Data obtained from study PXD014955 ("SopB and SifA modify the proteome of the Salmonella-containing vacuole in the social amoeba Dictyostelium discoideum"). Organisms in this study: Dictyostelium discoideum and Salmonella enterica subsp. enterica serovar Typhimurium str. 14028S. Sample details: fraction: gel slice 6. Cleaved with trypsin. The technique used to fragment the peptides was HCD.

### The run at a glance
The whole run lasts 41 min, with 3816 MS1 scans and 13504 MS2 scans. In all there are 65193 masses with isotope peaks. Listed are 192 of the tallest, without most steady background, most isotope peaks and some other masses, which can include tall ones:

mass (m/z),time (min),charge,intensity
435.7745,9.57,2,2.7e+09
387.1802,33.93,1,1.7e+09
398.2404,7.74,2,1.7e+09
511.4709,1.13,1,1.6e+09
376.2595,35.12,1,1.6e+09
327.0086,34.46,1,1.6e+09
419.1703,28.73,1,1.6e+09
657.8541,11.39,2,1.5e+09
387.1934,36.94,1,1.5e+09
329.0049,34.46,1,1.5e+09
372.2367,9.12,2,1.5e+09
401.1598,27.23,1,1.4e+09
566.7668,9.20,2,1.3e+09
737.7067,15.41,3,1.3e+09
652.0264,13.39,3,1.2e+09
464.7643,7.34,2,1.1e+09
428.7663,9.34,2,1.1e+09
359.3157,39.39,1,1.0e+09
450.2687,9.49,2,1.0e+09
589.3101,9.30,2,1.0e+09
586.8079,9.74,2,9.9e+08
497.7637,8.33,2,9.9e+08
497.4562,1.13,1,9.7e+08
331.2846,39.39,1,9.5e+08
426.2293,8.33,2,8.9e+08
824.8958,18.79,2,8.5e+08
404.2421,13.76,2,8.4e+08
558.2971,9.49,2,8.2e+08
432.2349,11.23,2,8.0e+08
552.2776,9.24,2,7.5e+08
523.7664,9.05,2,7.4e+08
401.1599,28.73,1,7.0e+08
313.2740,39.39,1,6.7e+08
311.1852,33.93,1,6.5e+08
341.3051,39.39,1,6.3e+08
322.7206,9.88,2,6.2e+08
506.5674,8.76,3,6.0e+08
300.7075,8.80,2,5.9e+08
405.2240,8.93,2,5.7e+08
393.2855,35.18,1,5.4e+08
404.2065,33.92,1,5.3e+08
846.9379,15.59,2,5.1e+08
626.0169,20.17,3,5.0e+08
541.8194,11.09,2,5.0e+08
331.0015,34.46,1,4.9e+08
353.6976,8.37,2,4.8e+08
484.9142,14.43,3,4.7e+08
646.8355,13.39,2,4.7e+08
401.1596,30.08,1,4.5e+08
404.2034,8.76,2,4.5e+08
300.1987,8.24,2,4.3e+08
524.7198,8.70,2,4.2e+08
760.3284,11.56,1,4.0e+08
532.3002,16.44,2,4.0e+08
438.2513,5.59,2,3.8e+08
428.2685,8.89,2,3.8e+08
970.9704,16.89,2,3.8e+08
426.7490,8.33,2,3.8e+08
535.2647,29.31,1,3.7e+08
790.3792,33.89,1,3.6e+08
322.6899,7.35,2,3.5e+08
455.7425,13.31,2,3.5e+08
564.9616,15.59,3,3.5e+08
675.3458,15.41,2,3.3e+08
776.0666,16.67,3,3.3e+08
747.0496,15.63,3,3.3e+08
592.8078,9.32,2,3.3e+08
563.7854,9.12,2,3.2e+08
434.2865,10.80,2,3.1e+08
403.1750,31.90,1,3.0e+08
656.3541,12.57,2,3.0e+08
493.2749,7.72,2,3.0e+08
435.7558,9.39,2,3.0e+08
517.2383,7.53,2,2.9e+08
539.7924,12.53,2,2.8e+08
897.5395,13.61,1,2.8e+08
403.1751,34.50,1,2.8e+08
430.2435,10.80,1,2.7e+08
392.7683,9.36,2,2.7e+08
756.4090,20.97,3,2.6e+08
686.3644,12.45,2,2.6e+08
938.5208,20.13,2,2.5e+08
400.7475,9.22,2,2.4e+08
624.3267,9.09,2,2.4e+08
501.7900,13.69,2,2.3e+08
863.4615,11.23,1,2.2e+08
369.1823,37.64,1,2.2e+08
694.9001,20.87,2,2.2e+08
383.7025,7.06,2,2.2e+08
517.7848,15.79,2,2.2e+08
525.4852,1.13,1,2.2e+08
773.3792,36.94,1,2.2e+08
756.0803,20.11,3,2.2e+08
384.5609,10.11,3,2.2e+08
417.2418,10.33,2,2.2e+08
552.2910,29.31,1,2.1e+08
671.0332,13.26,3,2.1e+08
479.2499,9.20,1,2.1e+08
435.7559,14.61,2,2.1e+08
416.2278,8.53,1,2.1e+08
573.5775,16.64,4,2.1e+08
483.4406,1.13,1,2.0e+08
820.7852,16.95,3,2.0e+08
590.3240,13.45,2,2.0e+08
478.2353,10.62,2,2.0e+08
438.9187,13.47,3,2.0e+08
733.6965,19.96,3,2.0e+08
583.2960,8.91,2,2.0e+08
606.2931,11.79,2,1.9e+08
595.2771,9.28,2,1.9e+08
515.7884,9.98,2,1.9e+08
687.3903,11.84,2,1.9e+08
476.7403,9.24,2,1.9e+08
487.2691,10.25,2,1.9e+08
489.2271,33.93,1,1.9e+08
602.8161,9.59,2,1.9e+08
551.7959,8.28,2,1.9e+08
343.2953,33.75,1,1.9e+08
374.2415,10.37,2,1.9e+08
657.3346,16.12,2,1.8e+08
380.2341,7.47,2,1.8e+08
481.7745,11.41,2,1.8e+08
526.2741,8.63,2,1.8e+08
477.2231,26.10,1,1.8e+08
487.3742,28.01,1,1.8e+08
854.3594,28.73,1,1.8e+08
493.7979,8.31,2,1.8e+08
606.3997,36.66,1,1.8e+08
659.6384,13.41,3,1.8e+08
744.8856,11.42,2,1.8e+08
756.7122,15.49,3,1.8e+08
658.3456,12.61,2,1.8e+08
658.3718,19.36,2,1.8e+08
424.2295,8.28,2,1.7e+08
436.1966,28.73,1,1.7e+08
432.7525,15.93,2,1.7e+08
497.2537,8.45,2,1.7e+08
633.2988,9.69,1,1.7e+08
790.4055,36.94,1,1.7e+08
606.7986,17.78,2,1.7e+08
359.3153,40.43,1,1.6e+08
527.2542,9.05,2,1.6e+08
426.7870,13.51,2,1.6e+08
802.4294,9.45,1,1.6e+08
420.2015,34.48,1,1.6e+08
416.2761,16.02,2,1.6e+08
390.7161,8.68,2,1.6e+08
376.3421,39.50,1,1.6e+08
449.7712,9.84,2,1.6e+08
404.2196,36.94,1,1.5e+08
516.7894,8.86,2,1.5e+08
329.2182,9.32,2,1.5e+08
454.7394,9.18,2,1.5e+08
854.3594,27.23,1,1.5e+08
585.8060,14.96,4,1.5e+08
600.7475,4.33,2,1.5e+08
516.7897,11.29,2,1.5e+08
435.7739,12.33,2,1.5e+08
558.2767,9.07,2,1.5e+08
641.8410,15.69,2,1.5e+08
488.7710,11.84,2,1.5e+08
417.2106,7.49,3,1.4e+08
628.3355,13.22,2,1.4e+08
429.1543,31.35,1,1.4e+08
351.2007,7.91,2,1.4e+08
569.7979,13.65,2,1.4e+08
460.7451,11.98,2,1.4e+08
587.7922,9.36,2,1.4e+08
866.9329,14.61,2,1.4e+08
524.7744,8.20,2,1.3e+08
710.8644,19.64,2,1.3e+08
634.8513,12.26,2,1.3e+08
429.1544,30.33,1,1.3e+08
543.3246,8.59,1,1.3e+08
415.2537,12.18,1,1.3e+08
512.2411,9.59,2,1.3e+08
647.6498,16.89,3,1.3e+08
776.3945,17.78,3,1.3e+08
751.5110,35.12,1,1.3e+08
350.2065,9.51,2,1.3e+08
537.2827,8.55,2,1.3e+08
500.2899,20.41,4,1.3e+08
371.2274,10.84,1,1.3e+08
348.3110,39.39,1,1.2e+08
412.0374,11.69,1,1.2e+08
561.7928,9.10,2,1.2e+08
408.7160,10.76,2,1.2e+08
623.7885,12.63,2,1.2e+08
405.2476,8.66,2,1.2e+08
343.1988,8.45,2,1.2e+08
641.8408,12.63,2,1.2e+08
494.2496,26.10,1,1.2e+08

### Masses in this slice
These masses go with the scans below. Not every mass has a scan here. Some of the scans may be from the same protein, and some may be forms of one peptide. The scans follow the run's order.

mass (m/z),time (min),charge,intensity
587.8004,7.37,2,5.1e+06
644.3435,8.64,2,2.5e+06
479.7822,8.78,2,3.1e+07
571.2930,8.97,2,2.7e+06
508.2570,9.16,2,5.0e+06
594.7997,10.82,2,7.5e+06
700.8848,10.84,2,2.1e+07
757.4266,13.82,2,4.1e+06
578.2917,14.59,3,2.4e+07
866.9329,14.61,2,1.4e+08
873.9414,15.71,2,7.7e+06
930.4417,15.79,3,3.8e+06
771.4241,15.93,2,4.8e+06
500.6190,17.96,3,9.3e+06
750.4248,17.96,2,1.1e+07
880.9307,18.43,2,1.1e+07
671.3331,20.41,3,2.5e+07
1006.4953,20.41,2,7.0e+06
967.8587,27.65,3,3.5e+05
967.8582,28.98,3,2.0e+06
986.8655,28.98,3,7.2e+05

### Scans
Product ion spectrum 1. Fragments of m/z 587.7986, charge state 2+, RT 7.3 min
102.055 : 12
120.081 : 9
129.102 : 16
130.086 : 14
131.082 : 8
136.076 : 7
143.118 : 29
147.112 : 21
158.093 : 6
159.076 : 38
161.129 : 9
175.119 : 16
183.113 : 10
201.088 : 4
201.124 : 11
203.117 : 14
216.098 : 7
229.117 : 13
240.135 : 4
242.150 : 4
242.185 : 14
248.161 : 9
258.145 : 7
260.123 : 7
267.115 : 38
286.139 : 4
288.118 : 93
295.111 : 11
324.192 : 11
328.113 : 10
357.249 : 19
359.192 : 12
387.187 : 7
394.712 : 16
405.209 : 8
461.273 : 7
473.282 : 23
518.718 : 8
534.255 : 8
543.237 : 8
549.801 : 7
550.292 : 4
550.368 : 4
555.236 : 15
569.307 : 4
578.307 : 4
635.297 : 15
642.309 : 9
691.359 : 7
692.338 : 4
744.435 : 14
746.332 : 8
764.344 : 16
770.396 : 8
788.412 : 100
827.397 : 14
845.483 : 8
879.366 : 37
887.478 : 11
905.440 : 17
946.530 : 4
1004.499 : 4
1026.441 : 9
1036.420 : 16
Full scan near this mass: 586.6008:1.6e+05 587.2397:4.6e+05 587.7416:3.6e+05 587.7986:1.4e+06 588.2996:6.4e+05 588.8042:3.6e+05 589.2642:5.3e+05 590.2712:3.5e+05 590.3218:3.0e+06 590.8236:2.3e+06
Sequence: TGEVPTESQVK - near certain
Protein: Citrate synthase, mitochondrial (cs, Q553V1)
Assigned peaks: immonium E (102.06) | y1-H2O (129.10) | y1-NH3 (130.09) | a2 (131.08) | y1 (147.11) | b2 (159.08) | a3 (260.12) | internal GEV (286.14) | b3 (288.12) | a4 (359.19) | b4 (387.19) | y7++ (394.71) | y4 (461.27) | internal PTESQ (543.24) | internal PTESQV (642.31) | y6 (691.36) | y7-H2O (770.40) | y7 (788.41) | y8 (887.48)

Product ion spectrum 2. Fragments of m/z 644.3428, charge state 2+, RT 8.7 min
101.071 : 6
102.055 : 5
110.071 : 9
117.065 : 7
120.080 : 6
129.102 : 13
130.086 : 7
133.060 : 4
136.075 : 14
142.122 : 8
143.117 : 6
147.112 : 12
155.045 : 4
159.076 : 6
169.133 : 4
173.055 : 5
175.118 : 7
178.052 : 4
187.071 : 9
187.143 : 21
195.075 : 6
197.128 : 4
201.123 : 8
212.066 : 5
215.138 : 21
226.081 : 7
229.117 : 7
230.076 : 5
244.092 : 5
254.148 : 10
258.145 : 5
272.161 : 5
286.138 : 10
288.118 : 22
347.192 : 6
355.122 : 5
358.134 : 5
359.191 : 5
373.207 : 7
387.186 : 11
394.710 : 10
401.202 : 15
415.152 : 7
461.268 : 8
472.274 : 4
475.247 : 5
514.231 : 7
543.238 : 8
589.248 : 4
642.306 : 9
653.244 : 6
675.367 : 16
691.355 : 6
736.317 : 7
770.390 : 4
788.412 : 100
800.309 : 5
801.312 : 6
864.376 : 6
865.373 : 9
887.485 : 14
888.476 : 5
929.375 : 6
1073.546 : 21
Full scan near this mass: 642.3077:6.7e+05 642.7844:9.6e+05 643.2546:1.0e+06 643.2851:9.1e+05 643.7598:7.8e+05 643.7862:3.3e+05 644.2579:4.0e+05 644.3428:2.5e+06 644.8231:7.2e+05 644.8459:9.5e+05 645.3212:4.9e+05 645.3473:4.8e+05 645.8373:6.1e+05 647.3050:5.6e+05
Against scan 1, the neutral mass is about 113.09 Da heavier. Shared peaks include that scan's y1, y4, y6, y7, y7++ and y8. Shifted by that mass: scan 1's b2 to 272.16 (b3 here), b3 to 401.20 (b4 here).
Sequence: LTGEVPTESQVK - near certain
Protein: Citrate synthase, mitochondrial (cs, Q553V1)
Assigned peaks: immonium Q (101.07) | immonium E (102.06) | y1-H2O (129.10) | y1-NH3 (130.09) | y1 (147.11) | internal TG (159.08) | internal GE (187.07) | a2 (187.14) | b2-H2O (197.13) | internal EV-CO (201.12) | b2 (215.14) | internal EV (229.12) | b3-H2O (254.15) | b3 (272.16) | internal GEV (286.14) | internal TGE (288.12) | a4 (373.21) | internal TGEV (387.19) | y7++ (394.71) | b4 (401.20) | y4 (461.27) | internal PTESQ (543.24) | internal PTESQV (642.31) | y6 (691.36) | y7 (788.41) | y8 (887.49) | y10 (1073.55)

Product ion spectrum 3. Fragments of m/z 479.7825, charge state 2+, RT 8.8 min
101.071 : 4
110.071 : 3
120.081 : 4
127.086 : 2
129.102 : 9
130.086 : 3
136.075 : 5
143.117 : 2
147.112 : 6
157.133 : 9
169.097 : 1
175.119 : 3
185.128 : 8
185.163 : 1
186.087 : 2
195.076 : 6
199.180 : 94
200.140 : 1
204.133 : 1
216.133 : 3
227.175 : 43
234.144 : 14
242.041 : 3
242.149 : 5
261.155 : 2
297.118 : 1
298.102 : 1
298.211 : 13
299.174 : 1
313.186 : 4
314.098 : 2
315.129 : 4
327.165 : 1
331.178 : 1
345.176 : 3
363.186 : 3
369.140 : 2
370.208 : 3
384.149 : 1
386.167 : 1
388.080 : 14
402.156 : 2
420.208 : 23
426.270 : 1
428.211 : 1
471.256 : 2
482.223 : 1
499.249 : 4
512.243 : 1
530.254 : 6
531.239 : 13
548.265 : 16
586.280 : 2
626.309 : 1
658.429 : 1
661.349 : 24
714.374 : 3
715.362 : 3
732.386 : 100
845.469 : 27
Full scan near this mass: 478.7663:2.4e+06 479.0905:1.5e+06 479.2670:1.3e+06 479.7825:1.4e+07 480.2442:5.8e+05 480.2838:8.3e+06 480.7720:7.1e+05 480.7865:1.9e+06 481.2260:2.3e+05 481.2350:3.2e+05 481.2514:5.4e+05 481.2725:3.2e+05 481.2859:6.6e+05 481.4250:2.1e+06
Sequence: ILALQGESK - near certain
Protein: Citrate synthase, mitochondrial (cs, Q553V1)
Assigned peaks: immonium Q (101.07) | y1-H2O (129.10) | y1-NH3 (130.09) | y1 (147.11) | internal LA-CO (157.13) | internal LA (185.13) | internal QG (186.09) | a2 (199.18) | y2-H2O (216.13) | b2 (227.18) | y2 (234.14) | internal LQ (242.15) | internal QGE-H2O (297.12) | b3 (298.21) | internal ALQ (313.19) | internal QGE (315.13) | y6++ (331.18) | y3-H2O (345.18) | y3 (363.19) | internal ALQG (370.21) | y4 (420.21) | internal LALQ (426.27) | internal LQGE (428.21) | y5-H2O (530.25) | y5-NH3 (531.24) | y5 (548.27) | y6 (661.35) | y7-H2O (714.37) | y7-NH3 (715.36) | y7 (732.39) | y8 (845.47)

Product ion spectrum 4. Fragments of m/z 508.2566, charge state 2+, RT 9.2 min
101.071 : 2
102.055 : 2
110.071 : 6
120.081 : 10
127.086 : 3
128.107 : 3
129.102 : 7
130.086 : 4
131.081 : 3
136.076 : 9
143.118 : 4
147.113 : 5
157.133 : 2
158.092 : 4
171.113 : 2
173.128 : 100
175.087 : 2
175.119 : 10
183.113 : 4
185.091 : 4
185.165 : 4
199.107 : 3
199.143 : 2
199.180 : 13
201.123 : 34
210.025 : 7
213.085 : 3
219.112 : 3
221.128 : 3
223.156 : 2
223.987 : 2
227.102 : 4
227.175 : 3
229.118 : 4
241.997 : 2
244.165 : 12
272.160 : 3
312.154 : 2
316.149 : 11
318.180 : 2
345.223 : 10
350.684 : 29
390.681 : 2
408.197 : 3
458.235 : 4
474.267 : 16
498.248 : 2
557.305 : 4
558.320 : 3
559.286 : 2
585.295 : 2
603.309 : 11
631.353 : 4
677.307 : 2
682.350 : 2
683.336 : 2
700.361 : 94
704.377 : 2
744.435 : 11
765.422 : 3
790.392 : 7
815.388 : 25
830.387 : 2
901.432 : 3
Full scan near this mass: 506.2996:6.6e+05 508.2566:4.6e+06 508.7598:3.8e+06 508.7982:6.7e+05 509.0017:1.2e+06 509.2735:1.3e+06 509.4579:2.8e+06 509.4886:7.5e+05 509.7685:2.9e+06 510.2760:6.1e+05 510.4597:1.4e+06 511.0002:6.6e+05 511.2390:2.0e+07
Sequence: SLDPEEGIR - near certain
Protein: Citrate synthase, mitochondrial (cs, Q553V1)
Assigned peaks: immonium E (102.06) | internal GI-CO (143.12) | y1-NH3 (158.09) | internal GI (171.11) | a2 (173.13) | y1 (175.12) | b2-H2O (183.11) | internal DP-CO (185.09) | internal PE-CO (199.11) | b2 (201.12) | internal DP (213.09) | internal PE (227.10) | internal LD (229.12) | b3 (316.15) | y3 (345.22) | y6++ (350.68) | y7++ (408.20) | y4 (474.27) | y5-H2O (585.30) | y5 (603.31) | y6-H2O (682.35) | y6-NH3 (683.34) | y6 (700.36) | y7 (815.39)

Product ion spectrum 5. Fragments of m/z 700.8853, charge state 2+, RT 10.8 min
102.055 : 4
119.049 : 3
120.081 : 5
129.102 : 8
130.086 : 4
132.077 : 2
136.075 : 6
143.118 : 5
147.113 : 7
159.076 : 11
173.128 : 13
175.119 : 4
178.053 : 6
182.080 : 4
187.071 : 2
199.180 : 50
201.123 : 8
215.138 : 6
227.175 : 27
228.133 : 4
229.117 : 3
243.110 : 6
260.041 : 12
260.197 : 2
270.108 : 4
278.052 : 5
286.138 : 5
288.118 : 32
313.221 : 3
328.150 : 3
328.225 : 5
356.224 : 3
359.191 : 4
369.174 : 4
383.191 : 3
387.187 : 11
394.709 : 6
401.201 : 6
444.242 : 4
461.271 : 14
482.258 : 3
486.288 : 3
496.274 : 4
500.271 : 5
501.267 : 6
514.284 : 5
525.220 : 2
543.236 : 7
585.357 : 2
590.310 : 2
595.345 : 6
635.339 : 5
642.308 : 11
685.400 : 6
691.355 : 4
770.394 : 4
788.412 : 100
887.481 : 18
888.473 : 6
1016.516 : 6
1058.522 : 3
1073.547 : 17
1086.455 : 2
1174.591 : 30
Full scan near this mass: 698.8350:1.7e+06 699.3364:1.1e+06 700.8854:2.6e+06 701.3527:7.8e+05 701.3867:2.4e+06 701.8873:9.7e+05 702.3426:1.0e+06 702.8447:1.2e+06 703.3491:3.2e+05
Against scan 2, the neutral mass is about 113.09 Da heavier. Shared peaks include scan 2's y1, y4, y6, y7, y7++, y8 and y10. Moved by the same mass: scan 2's b2 to 328.23 (b3 here), b4 to 514.28 (b5 here).
Sequence: LLTGEVPTESQVK - near certain
Protein: Citrate synthase, mitochondrial (cs, Q553V1)
Assigned peaks: immonium E (102.06) | y1-H2O (129.10) | y1-NH3 (130.09) | y1 (147.11) | internal TG (159.08) | internal GE (187.07) | a2 (199.18) | internal EV-CO (201.12) | internal LT (215.14) | b2 (227.18) | internal QV (228.13) | internal EV (229.12) | internal TGE-H2O (270.11) | internal GEV (286.14) | internal TGE (288.12) | internal PTE (328.15) | b3 (328.23) | internal GEVP (383.19) | internal TGEV (387.19) | y7++ (394.71) | internal LTGE (401.20) | y8++ (444.24) | y4 (461.27) | a5 (486.29) | b5-H2O (496.27) | b5 (514.28) | internal PTESQ (543.24) | y5 (590.31) | b6-H2O (595.35) | y12-H2O++ (635.34) | internal PTESQV (642.31) | y6 (691.36) | y7-H2O (770.39) | y7 (788.41) | y8 (887.48) | y9 (1016.52) | y10 (1073.55) | y11 (1174.59)

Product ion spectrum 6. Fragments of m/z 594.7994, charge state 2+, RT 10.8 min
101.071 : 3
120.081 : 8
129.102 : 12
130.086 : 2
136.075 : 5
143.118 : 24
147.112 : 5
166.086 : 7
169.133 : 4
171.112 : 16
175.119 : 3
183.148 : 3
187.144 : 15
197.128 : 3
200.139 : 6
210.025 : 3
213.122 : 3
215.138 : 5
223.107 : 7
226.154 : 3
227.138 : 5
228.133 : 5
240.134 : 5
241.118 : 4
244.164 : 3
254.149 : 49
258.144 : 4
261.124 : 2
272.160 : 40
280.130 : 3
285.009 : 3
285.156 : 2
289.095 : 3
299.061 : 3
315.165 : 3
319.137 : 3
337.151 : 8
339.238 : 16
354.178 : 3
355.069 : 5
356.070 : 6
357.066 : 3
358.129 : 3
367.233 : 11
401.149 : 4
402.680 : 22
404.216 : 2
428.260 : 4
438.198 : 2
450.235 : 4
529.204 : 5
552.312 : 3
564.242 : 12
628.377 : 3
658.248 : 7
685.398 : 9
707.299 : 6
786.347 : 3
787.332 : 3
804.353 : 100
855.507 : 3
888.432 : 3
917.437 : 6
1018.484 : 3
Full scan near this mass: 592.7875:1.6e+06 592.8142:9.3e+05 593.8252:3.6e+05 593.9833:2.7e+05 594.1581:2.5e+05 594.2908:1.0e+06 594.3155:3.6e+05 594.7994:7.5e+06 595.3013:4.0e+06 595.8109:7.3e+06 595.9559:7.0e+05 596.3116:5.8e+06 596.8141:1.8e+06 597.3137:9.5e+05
Sequence: GLTIPE[Methyl]C[Carbamidomethyl]QEK - very likely
Protein: Citrate synthase, mitochondrial (cs, Q553V1)
Assigned peaks: immonium Q (101.07) | y1-H2O (129.10) | y1-NH3 (130.09) | a2 (143.12) | y1 (147.11) | b2 (171.11) | internal LT-CO (187.14) | internal LT-H2O (197.13) | internal PE[Methyl]-CO (213.12) | internal LT (215.14) | internal PE[Methyl]-H2O (223.11) | internal PE[Methyl] (241.12) | a3 (244.16) | b3-H2O (254.15) | y2-H2O (258.14) | b3 (272.16) | internal C[Carbamidomethyl]Q (289.10) | b4-H2O (367.23) | internal PE[Methyl]C[Carbamidomethyl] (401.15) | y6++ (402.68) | y3 (404.22) | internal PE[Methyl]C[Carbamidomethyl]Q (529.20) | y4 (564.24) | internal PE[Methyl]C[Carbamidomethyl]QE (658.25) | y5 (707.30) | y6-H2O (786.35) | y6-NH3 (787.33) | y6 (804.35) | y7 (917.44) | y8 (1018.48)

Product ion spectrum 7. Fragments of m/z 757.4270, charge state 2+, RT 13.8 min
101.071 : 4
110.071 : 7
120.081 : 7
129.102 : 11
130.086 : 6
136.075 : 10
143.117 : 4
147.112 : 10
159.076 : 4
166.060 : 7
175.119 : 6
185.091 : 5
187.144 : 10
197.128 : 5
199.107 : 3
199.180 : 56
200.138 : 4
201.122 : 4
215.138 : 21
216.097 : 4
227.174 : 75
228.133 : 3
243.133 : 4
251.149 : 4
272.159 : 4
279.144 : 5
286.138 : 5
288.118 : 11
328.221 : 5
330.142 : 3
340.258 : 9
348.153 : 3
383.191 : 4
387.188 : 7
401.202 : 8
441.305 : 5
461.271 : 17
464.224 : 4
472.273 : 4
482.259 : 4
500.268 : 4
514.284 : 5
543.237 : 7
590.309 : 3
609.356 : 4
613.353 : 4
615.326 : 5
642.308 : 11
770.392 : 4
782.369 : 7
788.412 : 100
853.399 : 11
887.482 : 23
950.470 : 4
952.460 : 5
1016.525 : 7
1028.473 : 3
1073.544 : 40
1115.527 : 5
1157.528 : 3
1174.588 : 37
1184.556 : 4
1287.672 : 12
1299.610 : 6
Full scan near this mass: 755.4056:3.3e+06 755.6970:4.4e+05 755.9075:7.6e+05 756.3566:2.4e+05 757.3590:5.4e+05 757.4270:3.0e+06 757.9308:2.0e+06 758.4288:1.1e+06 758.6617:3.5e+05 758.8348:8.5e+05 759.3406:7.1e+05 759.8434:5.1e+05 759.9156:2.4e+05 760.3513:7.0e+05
Relative to scan 5, the neutral mass is about 113.08 Da heavier. Recurring here: that scan's y1, y4, y5, y7, y8, y9, y10 and y11. Shifted by that mass: that scan's b3 to 441.31 (b4 here).
Sequence: LLLTGEVPTESQVK - near certain
Protein: Citrate synthase, mitochondrial (cs, Q553V1)
Assigned peaks: immonium Q (101.07) | y1-H2O (129.10) | y1-NH3 (130.09) | y1 (147.11) | internal TG (159.08) | internal LT-CO (187.14) | internal VP (197.13) | internal PT (199.11) | a2 (199.18) | internal QV-CO (200.14) | internal LT (215.14) | internal SQ (216.10) | b2 (227.17) | internal QV (228.13) | internal LTG (272.16) | internal GEV (286.14) | internal TGE (288.12) | internal LLT (328.22) | b3 (340.26) | internal GEVP (383.19) | internal TGEV (387.19) | internal LTGE (401.20) | b4 (441.31) | y4 (461.27) | internal PTESQ (543.24) | y5 (590.31) | b6-H2O (609.36) | internal PTESQV (642.31) | y7 (788.41) | y8 (887.48) | y9 (1016.53) | y10 (1073.54) | y11 (1174.59) | y12 (1287.67)

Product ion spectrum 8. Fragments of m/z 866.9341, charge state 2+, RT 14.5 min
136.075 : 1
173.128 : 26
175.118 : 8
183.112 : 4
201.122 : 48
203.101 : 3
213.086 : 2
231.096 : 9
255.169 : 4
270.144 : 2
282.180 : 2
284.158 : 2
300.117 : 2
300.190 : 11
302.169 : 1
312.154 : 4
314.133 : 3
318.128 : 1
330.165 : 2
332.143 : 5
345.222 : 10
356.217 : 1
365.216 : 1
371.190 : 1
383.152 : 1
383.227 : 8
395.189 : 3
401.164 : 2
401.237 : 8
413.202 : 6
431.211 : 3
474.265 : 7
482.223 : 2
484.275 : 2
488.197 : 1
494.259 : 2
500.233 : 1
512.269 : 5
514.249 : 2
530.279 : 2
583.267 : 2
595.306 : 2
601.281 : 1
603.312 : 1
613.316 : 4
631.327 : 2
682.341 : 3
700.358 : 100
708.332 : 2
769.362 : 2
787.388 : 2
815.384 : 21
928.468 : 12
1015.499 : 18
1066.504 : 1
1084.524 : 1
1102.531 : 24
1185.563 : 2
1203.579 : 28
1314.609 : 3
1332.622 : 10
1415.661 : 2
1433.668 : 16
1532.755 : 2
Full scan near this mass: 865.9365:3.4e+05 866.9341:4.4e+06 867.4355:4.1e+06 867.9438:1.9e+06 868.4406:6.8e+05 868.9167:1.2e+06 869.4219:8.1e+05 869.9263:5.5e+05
Compared with scan 4, this peptide measures about 717.35 Da heavier. Shared peaks include scan 4's b2, y1, y3, y4, y5, y6 and y7.
Sequence: SLVTETSSLDPEEGIR - near certain
Protein: Citrate synthase, mitochondrial (cs, Q553V1)
Assigned peaks: a2 (173.13) | y1 (175.12) | b2-H2O (183.11) | b2 (201.12) | internal TE-CO (203.10) | internal DP (213.09) | internal TE (231.10) | b3-H2O (282.18) | internal ETS-H2O (300.12) | b3 (300.19) | internal VTE-H2O (312.15) | internal TET-H2O (314.13) | internal ETS (318.13) | internal VTE (330.17) | internal TET (332.14) | y3 (345.22) | b4-H2O (383.23) | b4 (401.24) | internal SLDP (413.20) | internal VTET (431.21) | y4 (474.27) | b5-H2O (512.27) | b5 (530.28) | y5 (603.31) | b6-H2O (613.32) | b6 (631.33) | y6 (700.36) | y13-H2O++ (708.33) | y7 (815.38) | y8 (928.47) | y9 (1015.50) | y10-H2O (1084.52) | y10 (1102.53) | y11-H2O (1185.56) | y11 (1203.58) | y12-H2O (1314.61) | y12 (1332.62) | y13-H2O (1415.66) | y13 (1433.67)

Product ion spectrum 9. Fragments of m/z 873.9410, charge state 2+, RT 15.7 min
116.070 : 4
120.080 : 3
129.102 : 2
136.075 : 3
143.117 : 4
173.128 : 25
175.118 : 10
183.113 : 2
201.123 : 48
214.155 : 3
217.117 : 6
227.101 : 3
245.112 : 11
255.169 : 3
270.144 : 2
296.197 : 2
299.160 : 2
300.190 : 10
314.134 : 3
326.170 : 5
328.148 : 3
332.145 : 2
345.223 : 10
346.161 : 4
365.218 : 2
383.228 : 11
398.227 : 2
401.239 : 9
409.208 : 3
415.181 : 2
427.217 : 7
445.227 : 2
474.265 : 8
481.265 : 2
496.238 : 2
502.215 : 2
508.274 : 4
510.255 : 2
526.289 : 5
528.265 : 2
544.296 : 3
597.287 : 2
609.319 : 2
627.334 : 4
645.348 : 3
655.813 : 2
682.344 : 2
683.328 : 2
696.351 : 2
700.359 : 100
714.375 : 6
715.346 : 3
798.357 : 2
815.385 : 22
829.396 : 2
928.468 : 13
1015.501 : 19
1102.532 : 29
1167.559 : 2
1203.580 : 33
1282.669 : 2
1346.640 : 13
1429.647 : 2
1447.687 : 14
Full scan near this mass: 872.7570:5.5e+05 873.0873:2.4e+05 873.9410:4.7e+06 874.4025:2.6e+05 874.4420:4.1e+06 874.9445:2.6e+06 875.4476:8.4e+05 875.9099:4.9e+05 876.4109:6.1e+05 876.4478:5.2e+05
Against scan 8, the neutral mass is about 14.01 Da heavier. Shared peaks include scan 8's y3, y4, y6, y7, y8, y9, y10 and y11. Moved by the same mass: that scan's b5 to 544.30, b6 to 645.35, y12 to 1346.64, y13 to 1447.69.
Sequence: SLVTE[Methyl]TSSLDPEEGIR - very likely
Protein: Citrate synthase, mitochondrial (cs, Q553V1)
Assigned peaks: a2 (173.13) | y1 (175.12) | b2-H2O (183.11) | b2 (201.12) | internal TE[Methyl]-CO (217.12) | internal PE (227.10) | internal TE[Methyl] (245.11) | b3 (300.19) | internal E[Methyl]TS-H2O (314.13) | internal LDP (326.17) | internal TE[Methyl]T-H2O (328.15) | internal E[Methyl]TS (332.15) | y3 (345.22) | internal TE[Methyl]T (346.16) | b4-H2O (383.23) | b4 (401.24) | internal VTE[Methyl]T (445.23) | y4 (474.27) | b5-H2O (526.29) | b5 (544.30) | b6-H2O (627.33) | b6 (645.35) | y6-H2O (682.34) | y6-NH3 (683.33) | y6 (700.36) | y13-H2O++ (715.35) | y7-NH3 (798.36) | y7 (815.39) | y8 (928.47) | y9 (1015.50) | y10 (1102.53) | y11 (1203.58) | y12 (1346.64) | y13 (1447.69)

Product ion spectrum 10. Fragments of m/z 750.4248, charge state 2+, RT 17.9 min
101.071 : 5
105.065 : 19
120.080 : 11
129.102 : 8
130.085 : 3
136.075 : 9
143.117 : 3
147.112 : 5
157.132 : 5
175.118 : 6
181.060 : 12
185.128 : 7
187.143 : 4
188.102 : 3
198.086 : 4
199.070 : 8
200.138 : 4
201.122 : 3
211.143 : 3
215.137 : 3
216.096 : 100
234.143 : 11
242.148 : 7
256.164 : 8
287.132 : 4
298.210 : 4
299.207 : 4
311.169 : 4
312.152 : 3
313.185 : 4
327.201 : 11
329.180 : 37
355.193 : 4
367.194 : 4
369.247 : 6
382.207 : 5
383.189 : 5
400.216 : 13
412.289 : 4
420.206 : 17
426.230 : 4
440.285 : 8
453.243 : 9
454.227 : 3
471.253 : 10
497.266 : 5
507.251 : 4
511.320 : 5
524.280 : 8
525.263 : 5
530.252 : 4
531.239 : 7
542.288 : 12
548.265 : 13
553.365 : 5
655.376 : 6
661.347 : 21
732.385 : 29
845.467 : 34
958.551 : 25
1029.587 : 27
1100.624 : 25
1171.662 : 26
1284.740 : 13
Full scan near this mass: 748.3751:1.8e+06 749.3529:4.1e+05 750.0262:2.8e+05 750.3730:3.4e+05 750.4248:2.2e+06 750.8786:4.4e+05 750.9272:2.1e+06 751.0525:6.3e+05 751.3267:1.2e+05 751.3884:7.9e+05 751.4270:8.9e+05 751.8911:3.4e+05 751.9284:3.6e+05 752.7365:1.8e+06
Compared with scan 3, the neutral mass is about 541.28 Da heavier. Recurring here: that scan's y1, y2, y4, y5, y6, y7 and y8.
Sequence: SQLAAAILALQGESK - near certain
Protein: Citrate synthase, mitochondrial (cs, Q553V1)
Assigned peaks: immonium Q (101.07) | y1-H2O (129.10) | y1-NH3 (130.09) | y1 (147.11) | internal LA-CO (157.13) | internal LA (185.13) | a2 (188.10) | b2-H2O (198.09) | b2-NH3 (199.07) | b2 (216.10) | y2 (234.14) | internal QL (242.15) | internal LAA (256.16) | internal AIL (298.21) | b3-H2O (311.17) | b3-NH3 (312.15) | internal QLA (313.19) | internal LAAA (327.20) | b3 (329.18) | internal AAIL (369.25) | b4-H2O (382.21) | b4-NH3 (383.19) | b4 (400.22) | y4 (420.21) | b5-H2O (453.24) | b5-NH3 (454.23) | b5 (471.25) | b6-H2O (524.28) | b6-NH3 (525.26) | y5-H2O (530.25) | y5-NH3 (531.24) | b6 (542.29) | y5 (548.27) | b7 (655.38) | y6 (661.35) | y7 (732.39) | y8 (845.47) | y9 (958.55) | y10 (1029.59) | y11 (1100.62) | y12 (1171.66) | y13 (1284.74)

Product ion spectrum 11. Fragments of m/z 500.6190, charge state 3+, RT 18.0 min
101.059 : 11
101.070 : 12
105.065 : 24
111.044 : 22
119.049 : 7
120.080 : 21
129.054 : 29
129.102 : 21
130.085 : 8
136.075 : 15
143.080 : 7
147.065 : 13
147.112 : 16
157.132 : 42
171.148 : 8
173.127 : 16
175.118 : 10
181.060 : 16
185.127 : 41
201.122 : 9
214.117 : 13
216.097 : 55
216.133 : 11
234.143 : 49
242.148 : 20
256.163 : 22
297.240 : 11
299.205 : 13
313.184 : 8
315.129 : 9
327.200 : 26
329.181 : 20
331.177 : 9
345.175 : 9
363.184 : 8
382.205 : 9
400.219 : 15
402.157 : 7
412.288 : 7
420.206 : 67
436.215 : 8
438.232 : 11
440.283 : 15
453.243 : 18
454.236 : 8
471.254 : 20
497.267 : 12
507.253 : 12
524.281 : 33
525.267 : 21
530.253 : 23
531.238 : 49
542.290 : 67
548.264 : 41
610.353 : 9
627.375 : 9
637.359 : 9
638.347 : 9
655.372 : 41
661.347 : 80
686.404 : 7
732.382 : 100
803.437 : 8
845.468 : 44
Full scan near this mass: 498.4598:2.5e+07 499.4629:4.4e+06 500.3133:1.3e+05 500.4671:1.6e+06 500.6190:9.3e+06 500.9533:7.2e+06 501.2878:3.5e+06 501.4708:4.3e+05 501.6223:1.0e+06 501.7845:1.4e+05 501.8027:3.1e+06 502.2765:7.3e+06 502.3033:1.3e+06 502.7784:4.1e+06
Same neutral mass as scan 10, in a different charge state and at about the same time. Shared peaks include scan 10's b7, y1, y2, y4, y5, y6, y7 and y8.
Sequence: SQLAAAILALQGESK - near certain
Protein: Citrate synthase, mitochondrial (cs, Q553V1)
Assigned peaks: immonium Q (101.07) | y1-H2O (129.10) | y1-NH3 (130.09) | internal AA (143.08) | y1 (147.11) | internal LA-CO (157.13) | internal LA (185.13) | internal AAA (214.12) | b2 (216.10) | y2-H2O (216.13) | y2 (234.14) | internal QL (242.15) | internal LAA (256.16) | internal QLA (313.18) | internal QGE (315.13) | internal LAAA (327.20) | b3 (329.18) | y6++ (331.18) | y3-H2O (345.18) | y3 (363.18) | b4-H2O (382.21) | b4 (400.22) | internal QGES (402.16) | y4 (420.21) | b5-H2O (453.24) | b5 (471.25) | b6-H2O (524.28) | b6-NH3 (525.27) | y5-H2O (530.25) | y5-NH3 (531.24) | b6 (542.29) | y5 (548.26) | a7 (627.38) | b7-H2O (637.36) | b7-NH3 (638.35) | b7 (655.37) | y6 (661.35) | y7 (732.38) | y8 (845.47)

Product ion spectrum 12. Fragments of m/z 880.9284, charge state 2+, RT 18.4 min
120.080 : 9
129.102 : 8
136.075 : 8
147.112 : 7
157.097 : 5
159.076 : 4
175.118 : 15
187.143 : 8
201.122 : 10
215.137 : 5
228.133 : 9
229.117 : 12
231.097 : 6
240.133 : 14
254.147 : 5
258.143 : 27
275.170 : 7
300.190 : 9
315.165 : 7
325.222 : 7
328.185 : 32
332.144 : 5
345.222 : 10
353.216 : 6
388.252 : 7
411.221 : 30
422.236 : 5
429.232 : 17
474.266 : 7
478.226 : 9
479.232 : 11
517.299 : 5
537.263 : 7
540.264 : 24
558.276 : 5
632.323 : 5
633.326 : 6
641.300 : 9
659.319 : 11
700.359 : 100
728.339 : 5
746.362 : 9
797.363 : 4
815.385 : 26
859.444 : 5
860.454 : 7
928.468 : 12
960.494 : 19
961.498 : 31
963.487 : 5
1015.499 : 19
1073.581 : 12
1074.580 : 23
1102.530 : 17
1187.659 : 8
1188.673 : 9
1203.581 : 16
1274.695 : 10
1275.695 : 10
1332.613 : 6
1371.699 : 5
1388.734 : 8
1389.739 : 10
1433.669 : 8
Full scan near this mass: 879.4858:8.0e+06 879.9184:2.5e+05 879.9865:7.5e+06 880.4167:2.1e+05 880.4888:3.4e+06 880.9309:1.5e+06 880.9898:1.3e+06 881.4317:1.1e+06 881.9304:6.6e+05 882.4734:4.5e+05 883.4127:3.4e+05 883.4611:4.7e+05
Relative to scan 8, the neutral mass is about 27.99 Da heavier. Shared peaks include scan 8's y6, y7, y8, y9, y10, y11, y12 and y13. Moved by the same mass: scan 8's b2 to 229.12, b3 to 328.19, b4 to 429.23, b5 to 558.28, b6 to 659.32.
Sequence: [Formyl]-SLVTETSSLDPEEGIR - likely; or S[Formyl]LVTETSSLDPEEGIR - long shot
Positional isomers that this scan does not fully resolve.
Protein: Citrate synthase, mitochondrial (cs, Q553V1)
Assigned peaks (top candidate): y1 (175.12) | a2 (201.12) | b2 (229.12) | internal TE (231.10) | a3 (300.19) | b3 (328.19) | internal TET (332.14) | y3 (345.22) | b4-H2O (411.22) | b4 (429.23) | y4 (474.27) | b5-H2O (540.26) | b5 (558.28) | b6 (659.32) | y6 (700.36) | b7-H2O (728.34) | y7 (815.39) | y8 (928.47) | y9 (1015.50) | y10 (1102.53) | y11 (1203.58) | y12 (1332.61) | y13 (1433.67)

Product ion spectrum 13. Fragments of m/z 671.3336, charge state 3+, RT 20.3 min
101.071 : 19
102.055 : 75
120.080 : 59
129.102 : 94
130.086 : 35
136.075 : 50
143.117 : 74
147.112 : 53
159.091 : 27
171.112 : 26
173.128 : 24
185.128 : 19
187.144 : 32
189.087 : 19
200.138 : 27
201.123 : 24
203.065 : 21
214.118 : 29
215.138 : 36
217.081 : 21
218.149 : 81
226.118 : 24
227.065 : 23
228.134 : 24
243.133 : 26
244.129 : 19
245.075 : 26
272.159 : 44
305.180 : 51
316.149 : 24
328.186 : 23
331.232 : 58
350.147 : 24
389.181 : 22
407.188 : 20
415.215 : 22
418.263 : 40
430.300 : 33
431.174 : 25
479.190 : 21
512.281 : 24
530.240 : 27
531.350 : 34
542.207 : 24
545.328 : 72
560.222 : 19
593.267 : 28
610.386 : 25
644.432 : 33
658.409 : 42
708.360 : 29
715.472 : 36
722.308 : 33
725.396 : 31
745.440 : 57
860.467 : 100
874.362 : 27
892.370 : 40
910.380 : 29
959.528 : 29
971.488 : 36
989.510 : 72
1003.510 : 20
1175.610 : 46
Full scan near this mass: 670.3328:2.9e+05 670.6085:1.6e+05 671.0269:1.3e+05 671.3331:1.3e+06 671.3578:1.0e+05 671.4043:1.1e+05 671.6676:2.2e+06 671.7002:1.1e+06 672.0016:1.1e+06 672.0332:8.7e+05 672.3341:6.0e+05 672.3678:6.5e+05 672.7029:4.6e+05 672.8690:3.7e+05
Sequence: DKYWESTLEDSLDVIAK - near certain
Protein: Citrate synthase, mitochondrial (cs, Q553V1)
Assigned peaks: immonium E (102.06) | y1-H2O (129.10) | y1-NH3 (130.09) | immonium Y (136.08) | y1 (147.11) | immonium W (159.09) | internal IA (185.13) | internal TL-CO (187.14) | internal ST (189.09) | y2-H2O (200.14) | y2-NH3 (201.12) | internal DS (203.07) | internal TL (215.14) | internal ES (217.08) | y2 (218.15) | b2-H2O (226.12) | internal ED-H2O (227.07) | internal LE (243.13) | b2 (244.13) | internal ED (245.08) | internal DSL (316.15) | internal LDV (328.19) | y3 (331.23) | internal YW (350.15) | b3-H2O (389.18) | b3 (407.19) | internal SLDV (415.22) | y4 (430.30) | internal DSLD (431.17) | internal YWE (479.19) | y5 (545.33) | b4 (593.27) | y6 (658.41) | b5 (722.31) | y7 (745.44) | y8 (860.47) | b7-H2O (892.37) | b7 (910.38) | y9 (989.51)

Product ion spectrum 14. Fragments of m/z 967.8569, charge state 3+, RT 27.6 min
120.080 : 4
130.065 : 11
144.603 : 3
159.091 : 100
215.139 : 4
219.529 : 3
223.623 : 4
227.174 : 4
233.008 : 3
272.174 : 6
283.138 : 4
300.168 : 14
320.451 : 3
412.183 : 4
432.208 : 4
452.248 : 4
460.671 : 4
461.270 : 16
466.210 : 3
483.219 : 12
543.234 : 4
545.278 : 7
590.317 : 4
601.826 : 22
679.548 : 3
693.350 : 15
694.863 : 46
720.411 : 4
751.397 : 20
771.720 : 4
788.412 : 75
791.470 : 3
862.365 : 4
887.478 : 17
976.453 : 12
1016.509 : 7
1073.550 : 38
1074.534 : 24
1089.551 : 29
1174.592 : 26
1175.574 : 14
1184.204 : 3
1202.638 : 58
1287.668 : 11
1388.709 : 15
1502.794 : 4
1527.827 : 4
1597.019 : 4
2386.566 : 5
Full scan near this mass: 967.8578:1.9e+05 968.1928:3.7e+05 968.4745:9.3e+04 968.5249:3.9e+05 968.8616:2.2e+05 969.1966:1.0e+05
Compared with scan 7, the neutral mass is about 1387.71 Da heavier. Shared peaks include that scan's y4, y5, y7, y8, y9, y10, y11 and y12.
Sequence: APGGAEPLPEGILWLLLTGEVPTESQVK - near certain
Protein: Citrate synthase, mitochondrial (cs, Q553V1)
Assigned peaks: immonium W (159.09) | internal LT (215.14) | internal IL (227.17) | internal LW-CO (272.17) | b4 (283.14) | internal LW (300.17) | internal PGGAE (412.18) | y4 (461.27) | b6 (483.22) | internal PTESQ (543.23) | y5 (590.32) | b8 (693.35) | y7 (788.41) | y8 (887.48) | b11 (976.45) | y9 (1016.51) | y10 (1073.55) | b12 (1089.55) | y11 (1174.59) | b13 (1202.64) | y12 (1287.67) | b14 (1388.71)

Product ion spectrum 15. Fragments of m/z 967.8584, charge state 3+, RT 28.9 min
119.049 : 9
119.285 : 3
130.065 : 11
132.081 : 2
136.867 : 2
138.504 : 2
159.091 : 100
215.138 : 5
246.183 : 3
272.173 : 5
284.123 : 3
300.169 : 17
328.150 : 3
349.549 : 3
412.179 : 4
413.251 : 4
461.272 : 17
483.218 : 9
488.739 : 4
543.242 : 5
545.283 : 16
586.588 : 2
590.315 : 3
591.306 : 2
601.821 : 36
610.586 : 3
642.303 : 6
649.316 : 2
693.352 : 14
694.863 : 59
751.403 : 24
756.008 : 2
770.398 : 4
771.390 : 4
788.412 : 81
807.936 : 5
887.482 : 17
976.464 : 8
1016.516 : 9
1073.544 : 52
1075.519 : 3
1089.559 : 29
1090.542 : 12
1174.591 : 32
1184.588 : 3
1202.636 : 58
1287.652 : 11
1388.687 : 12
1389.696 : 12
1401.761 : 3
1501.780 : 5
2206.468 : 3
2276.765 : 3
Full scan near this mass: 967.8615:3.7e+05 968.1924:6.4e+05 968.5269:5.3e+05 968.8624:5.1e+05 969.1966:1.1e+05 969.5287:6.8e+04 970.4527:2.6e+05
The same precursor as scan 14. The peaks in common include that scan's b13, y4, y5, y7, y8, y9, y10 and y11.
Sequence: APGGAEPLPEGILWLLLTGEVPTESQVK - very likely
Protein: Citrate synthase, mitochondrial (cs, Q553V1)
Assigned peaks: immonium W (159.09) | internal LT (215.14) | y2 (246.18) | internal LW-CO (272.17) | internal PEG (284.12) | internal LW (300.17) | internal PTE (328.15) | internal PGGAE (412.18) | internal ILW (413.25) | y4 (461.27) | b6 (483.22) | internal PTESQ (543.24) | y5 (590.32) | internal PTESQV (642.30) | b8 (693.35) | y7-H2O (770.40) | y7-NH3 (771.39) | y7 (788.41) | y8 (887.48) | b11 (976.46) | y9 (1016.52) | y10 (1073.54) | b12 (1089.56) | y11 (1174.59) | b13 (1202.64) | b15 (1501.78)

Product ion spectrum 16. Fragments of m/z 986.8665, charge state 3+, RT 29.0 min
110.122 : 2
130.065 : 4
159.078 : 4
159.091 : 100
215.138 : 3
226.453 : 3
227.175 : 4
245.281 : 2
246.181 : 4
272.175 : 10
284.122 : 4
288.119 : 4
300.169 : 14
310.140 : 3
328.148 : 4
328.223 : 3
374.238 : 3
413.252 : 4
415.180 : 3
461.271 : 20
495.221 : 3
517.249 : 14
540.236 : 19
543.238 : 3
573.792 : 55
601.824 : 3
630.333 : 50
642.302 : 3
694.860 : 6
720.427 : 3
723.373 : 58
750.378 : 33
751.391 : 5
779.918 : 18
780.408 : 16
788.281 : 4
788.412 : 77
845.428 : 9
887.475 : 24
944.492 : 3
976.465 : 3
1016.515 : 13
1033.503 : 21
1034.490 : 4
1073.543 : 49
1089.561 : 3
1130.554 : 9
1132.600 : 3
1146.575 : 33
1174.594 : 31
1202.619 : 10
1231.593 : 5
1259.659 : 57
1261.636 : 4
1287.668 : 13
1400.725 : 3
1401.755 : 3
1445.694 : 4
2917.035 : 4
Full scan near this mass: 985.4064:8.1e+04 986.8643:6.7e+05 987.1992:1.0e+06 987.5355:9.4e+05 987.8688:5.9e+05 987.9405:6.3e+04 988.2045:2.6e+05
Sequence: APGGAE[Carbamidomethyl]PLPEGILWLLLTGEVPTESQVK - toss-up; or [Carbamidomethyl]-APGGAEPLPEGILWLLLTGEVPTESQVK - long shot
Positional isomers that this scan does not fully resolve.
Protein: Citrate synthase, mitochondrial (cs, Q553V1), if the peptide is right
Assigned peaks (top candidate): immonium W (159.09) | internal LT (215.14) | internal IL (227.18) | y2 (246.18) | internal LW-CO (272.18) | internal E[Carbamidomethyl]P (284.12) | internal TGE (288.12) | internal LW (300.17) | internal PTE-H2O (310.14) | internal PTE (328.15) | internal LLT (328.22) | y3 (374.24) | internal ILW (413.25) | internal PTES (415.18) | y4 (461.27) | b6 (540.24) | internal PTESQ (543.24) | internal PTESQV (642.30) | b8 (750.38) | y7 (788.41) | y8 (887.48) | b10 (976.47) | y9 (1016.52) | b11 (1033.50) | y10 (1073.54) | b12 (1146.58) | y11 (1174.59) | b13 (1259.66) | y12 (1287.67)

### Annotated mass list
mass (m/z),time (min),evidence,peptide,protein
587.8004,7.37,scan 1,TGEVPTESQVK,cs
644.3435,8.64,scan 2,LTGEVPTESQVK,cs
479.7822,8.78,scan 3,ILALQGESK,cs
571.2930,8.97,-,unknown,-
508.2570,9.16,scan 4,SLDPEEGIR,cs
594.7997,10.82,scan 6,GLTIPE[Methyl]C[Carbamidomethyl]QEK,cs
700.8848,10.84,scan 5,LLTGEVPTESQVK,cs
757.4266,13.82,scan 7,LLLTGEVPTESQVK,cs
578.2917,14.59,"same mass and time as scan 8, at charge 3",SLVTETSSLDPEEGIR,cs
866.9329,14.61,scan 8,SLVTETSSLDPEEGIR,cs
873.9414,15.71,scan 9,SLVTE[Methyl]TSSLDPEEGIR,cs
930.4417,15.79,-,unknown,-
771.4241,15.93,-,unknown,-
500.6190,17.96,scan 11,SQLAAAILALQGESK,cs
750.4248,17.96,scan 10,SQLAAAILALQGESK,cs
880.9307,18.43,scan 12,[Formyl]-SLVTETSSLDPEEGIR (site uncertain),cs
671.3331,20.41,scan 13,DKYWESTLEDSLDVIAK,cs
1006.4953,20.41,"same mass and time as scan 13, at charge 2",DKYWESTLEDSLDVIAK,cs
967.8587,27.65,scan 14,APGGAEPLPEGILWLLLTGEVPTESQVK,cs
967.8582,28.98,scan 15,APGGAEPLPEGILWLLLTGEVPTESQVK,cs
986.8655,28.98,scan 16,APGGAE[Carbamidomethyl]PLPEGILWLLLTGEVPTESQVK (only a guess),"cs, if the peptide is right"

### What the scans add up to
- Scans 1, 2, 3, 4, 5, 6, 7, 8, 9, 10, 11, 12, 13, 14 and 15: 11 peptides of Citrate synthase, mitochondrial (cs, Q553V1). These scans cover residues 68-83, 86-95, 99-126, 157-171 and 183-199 of its 460 residues. Scan 16 may belong here too.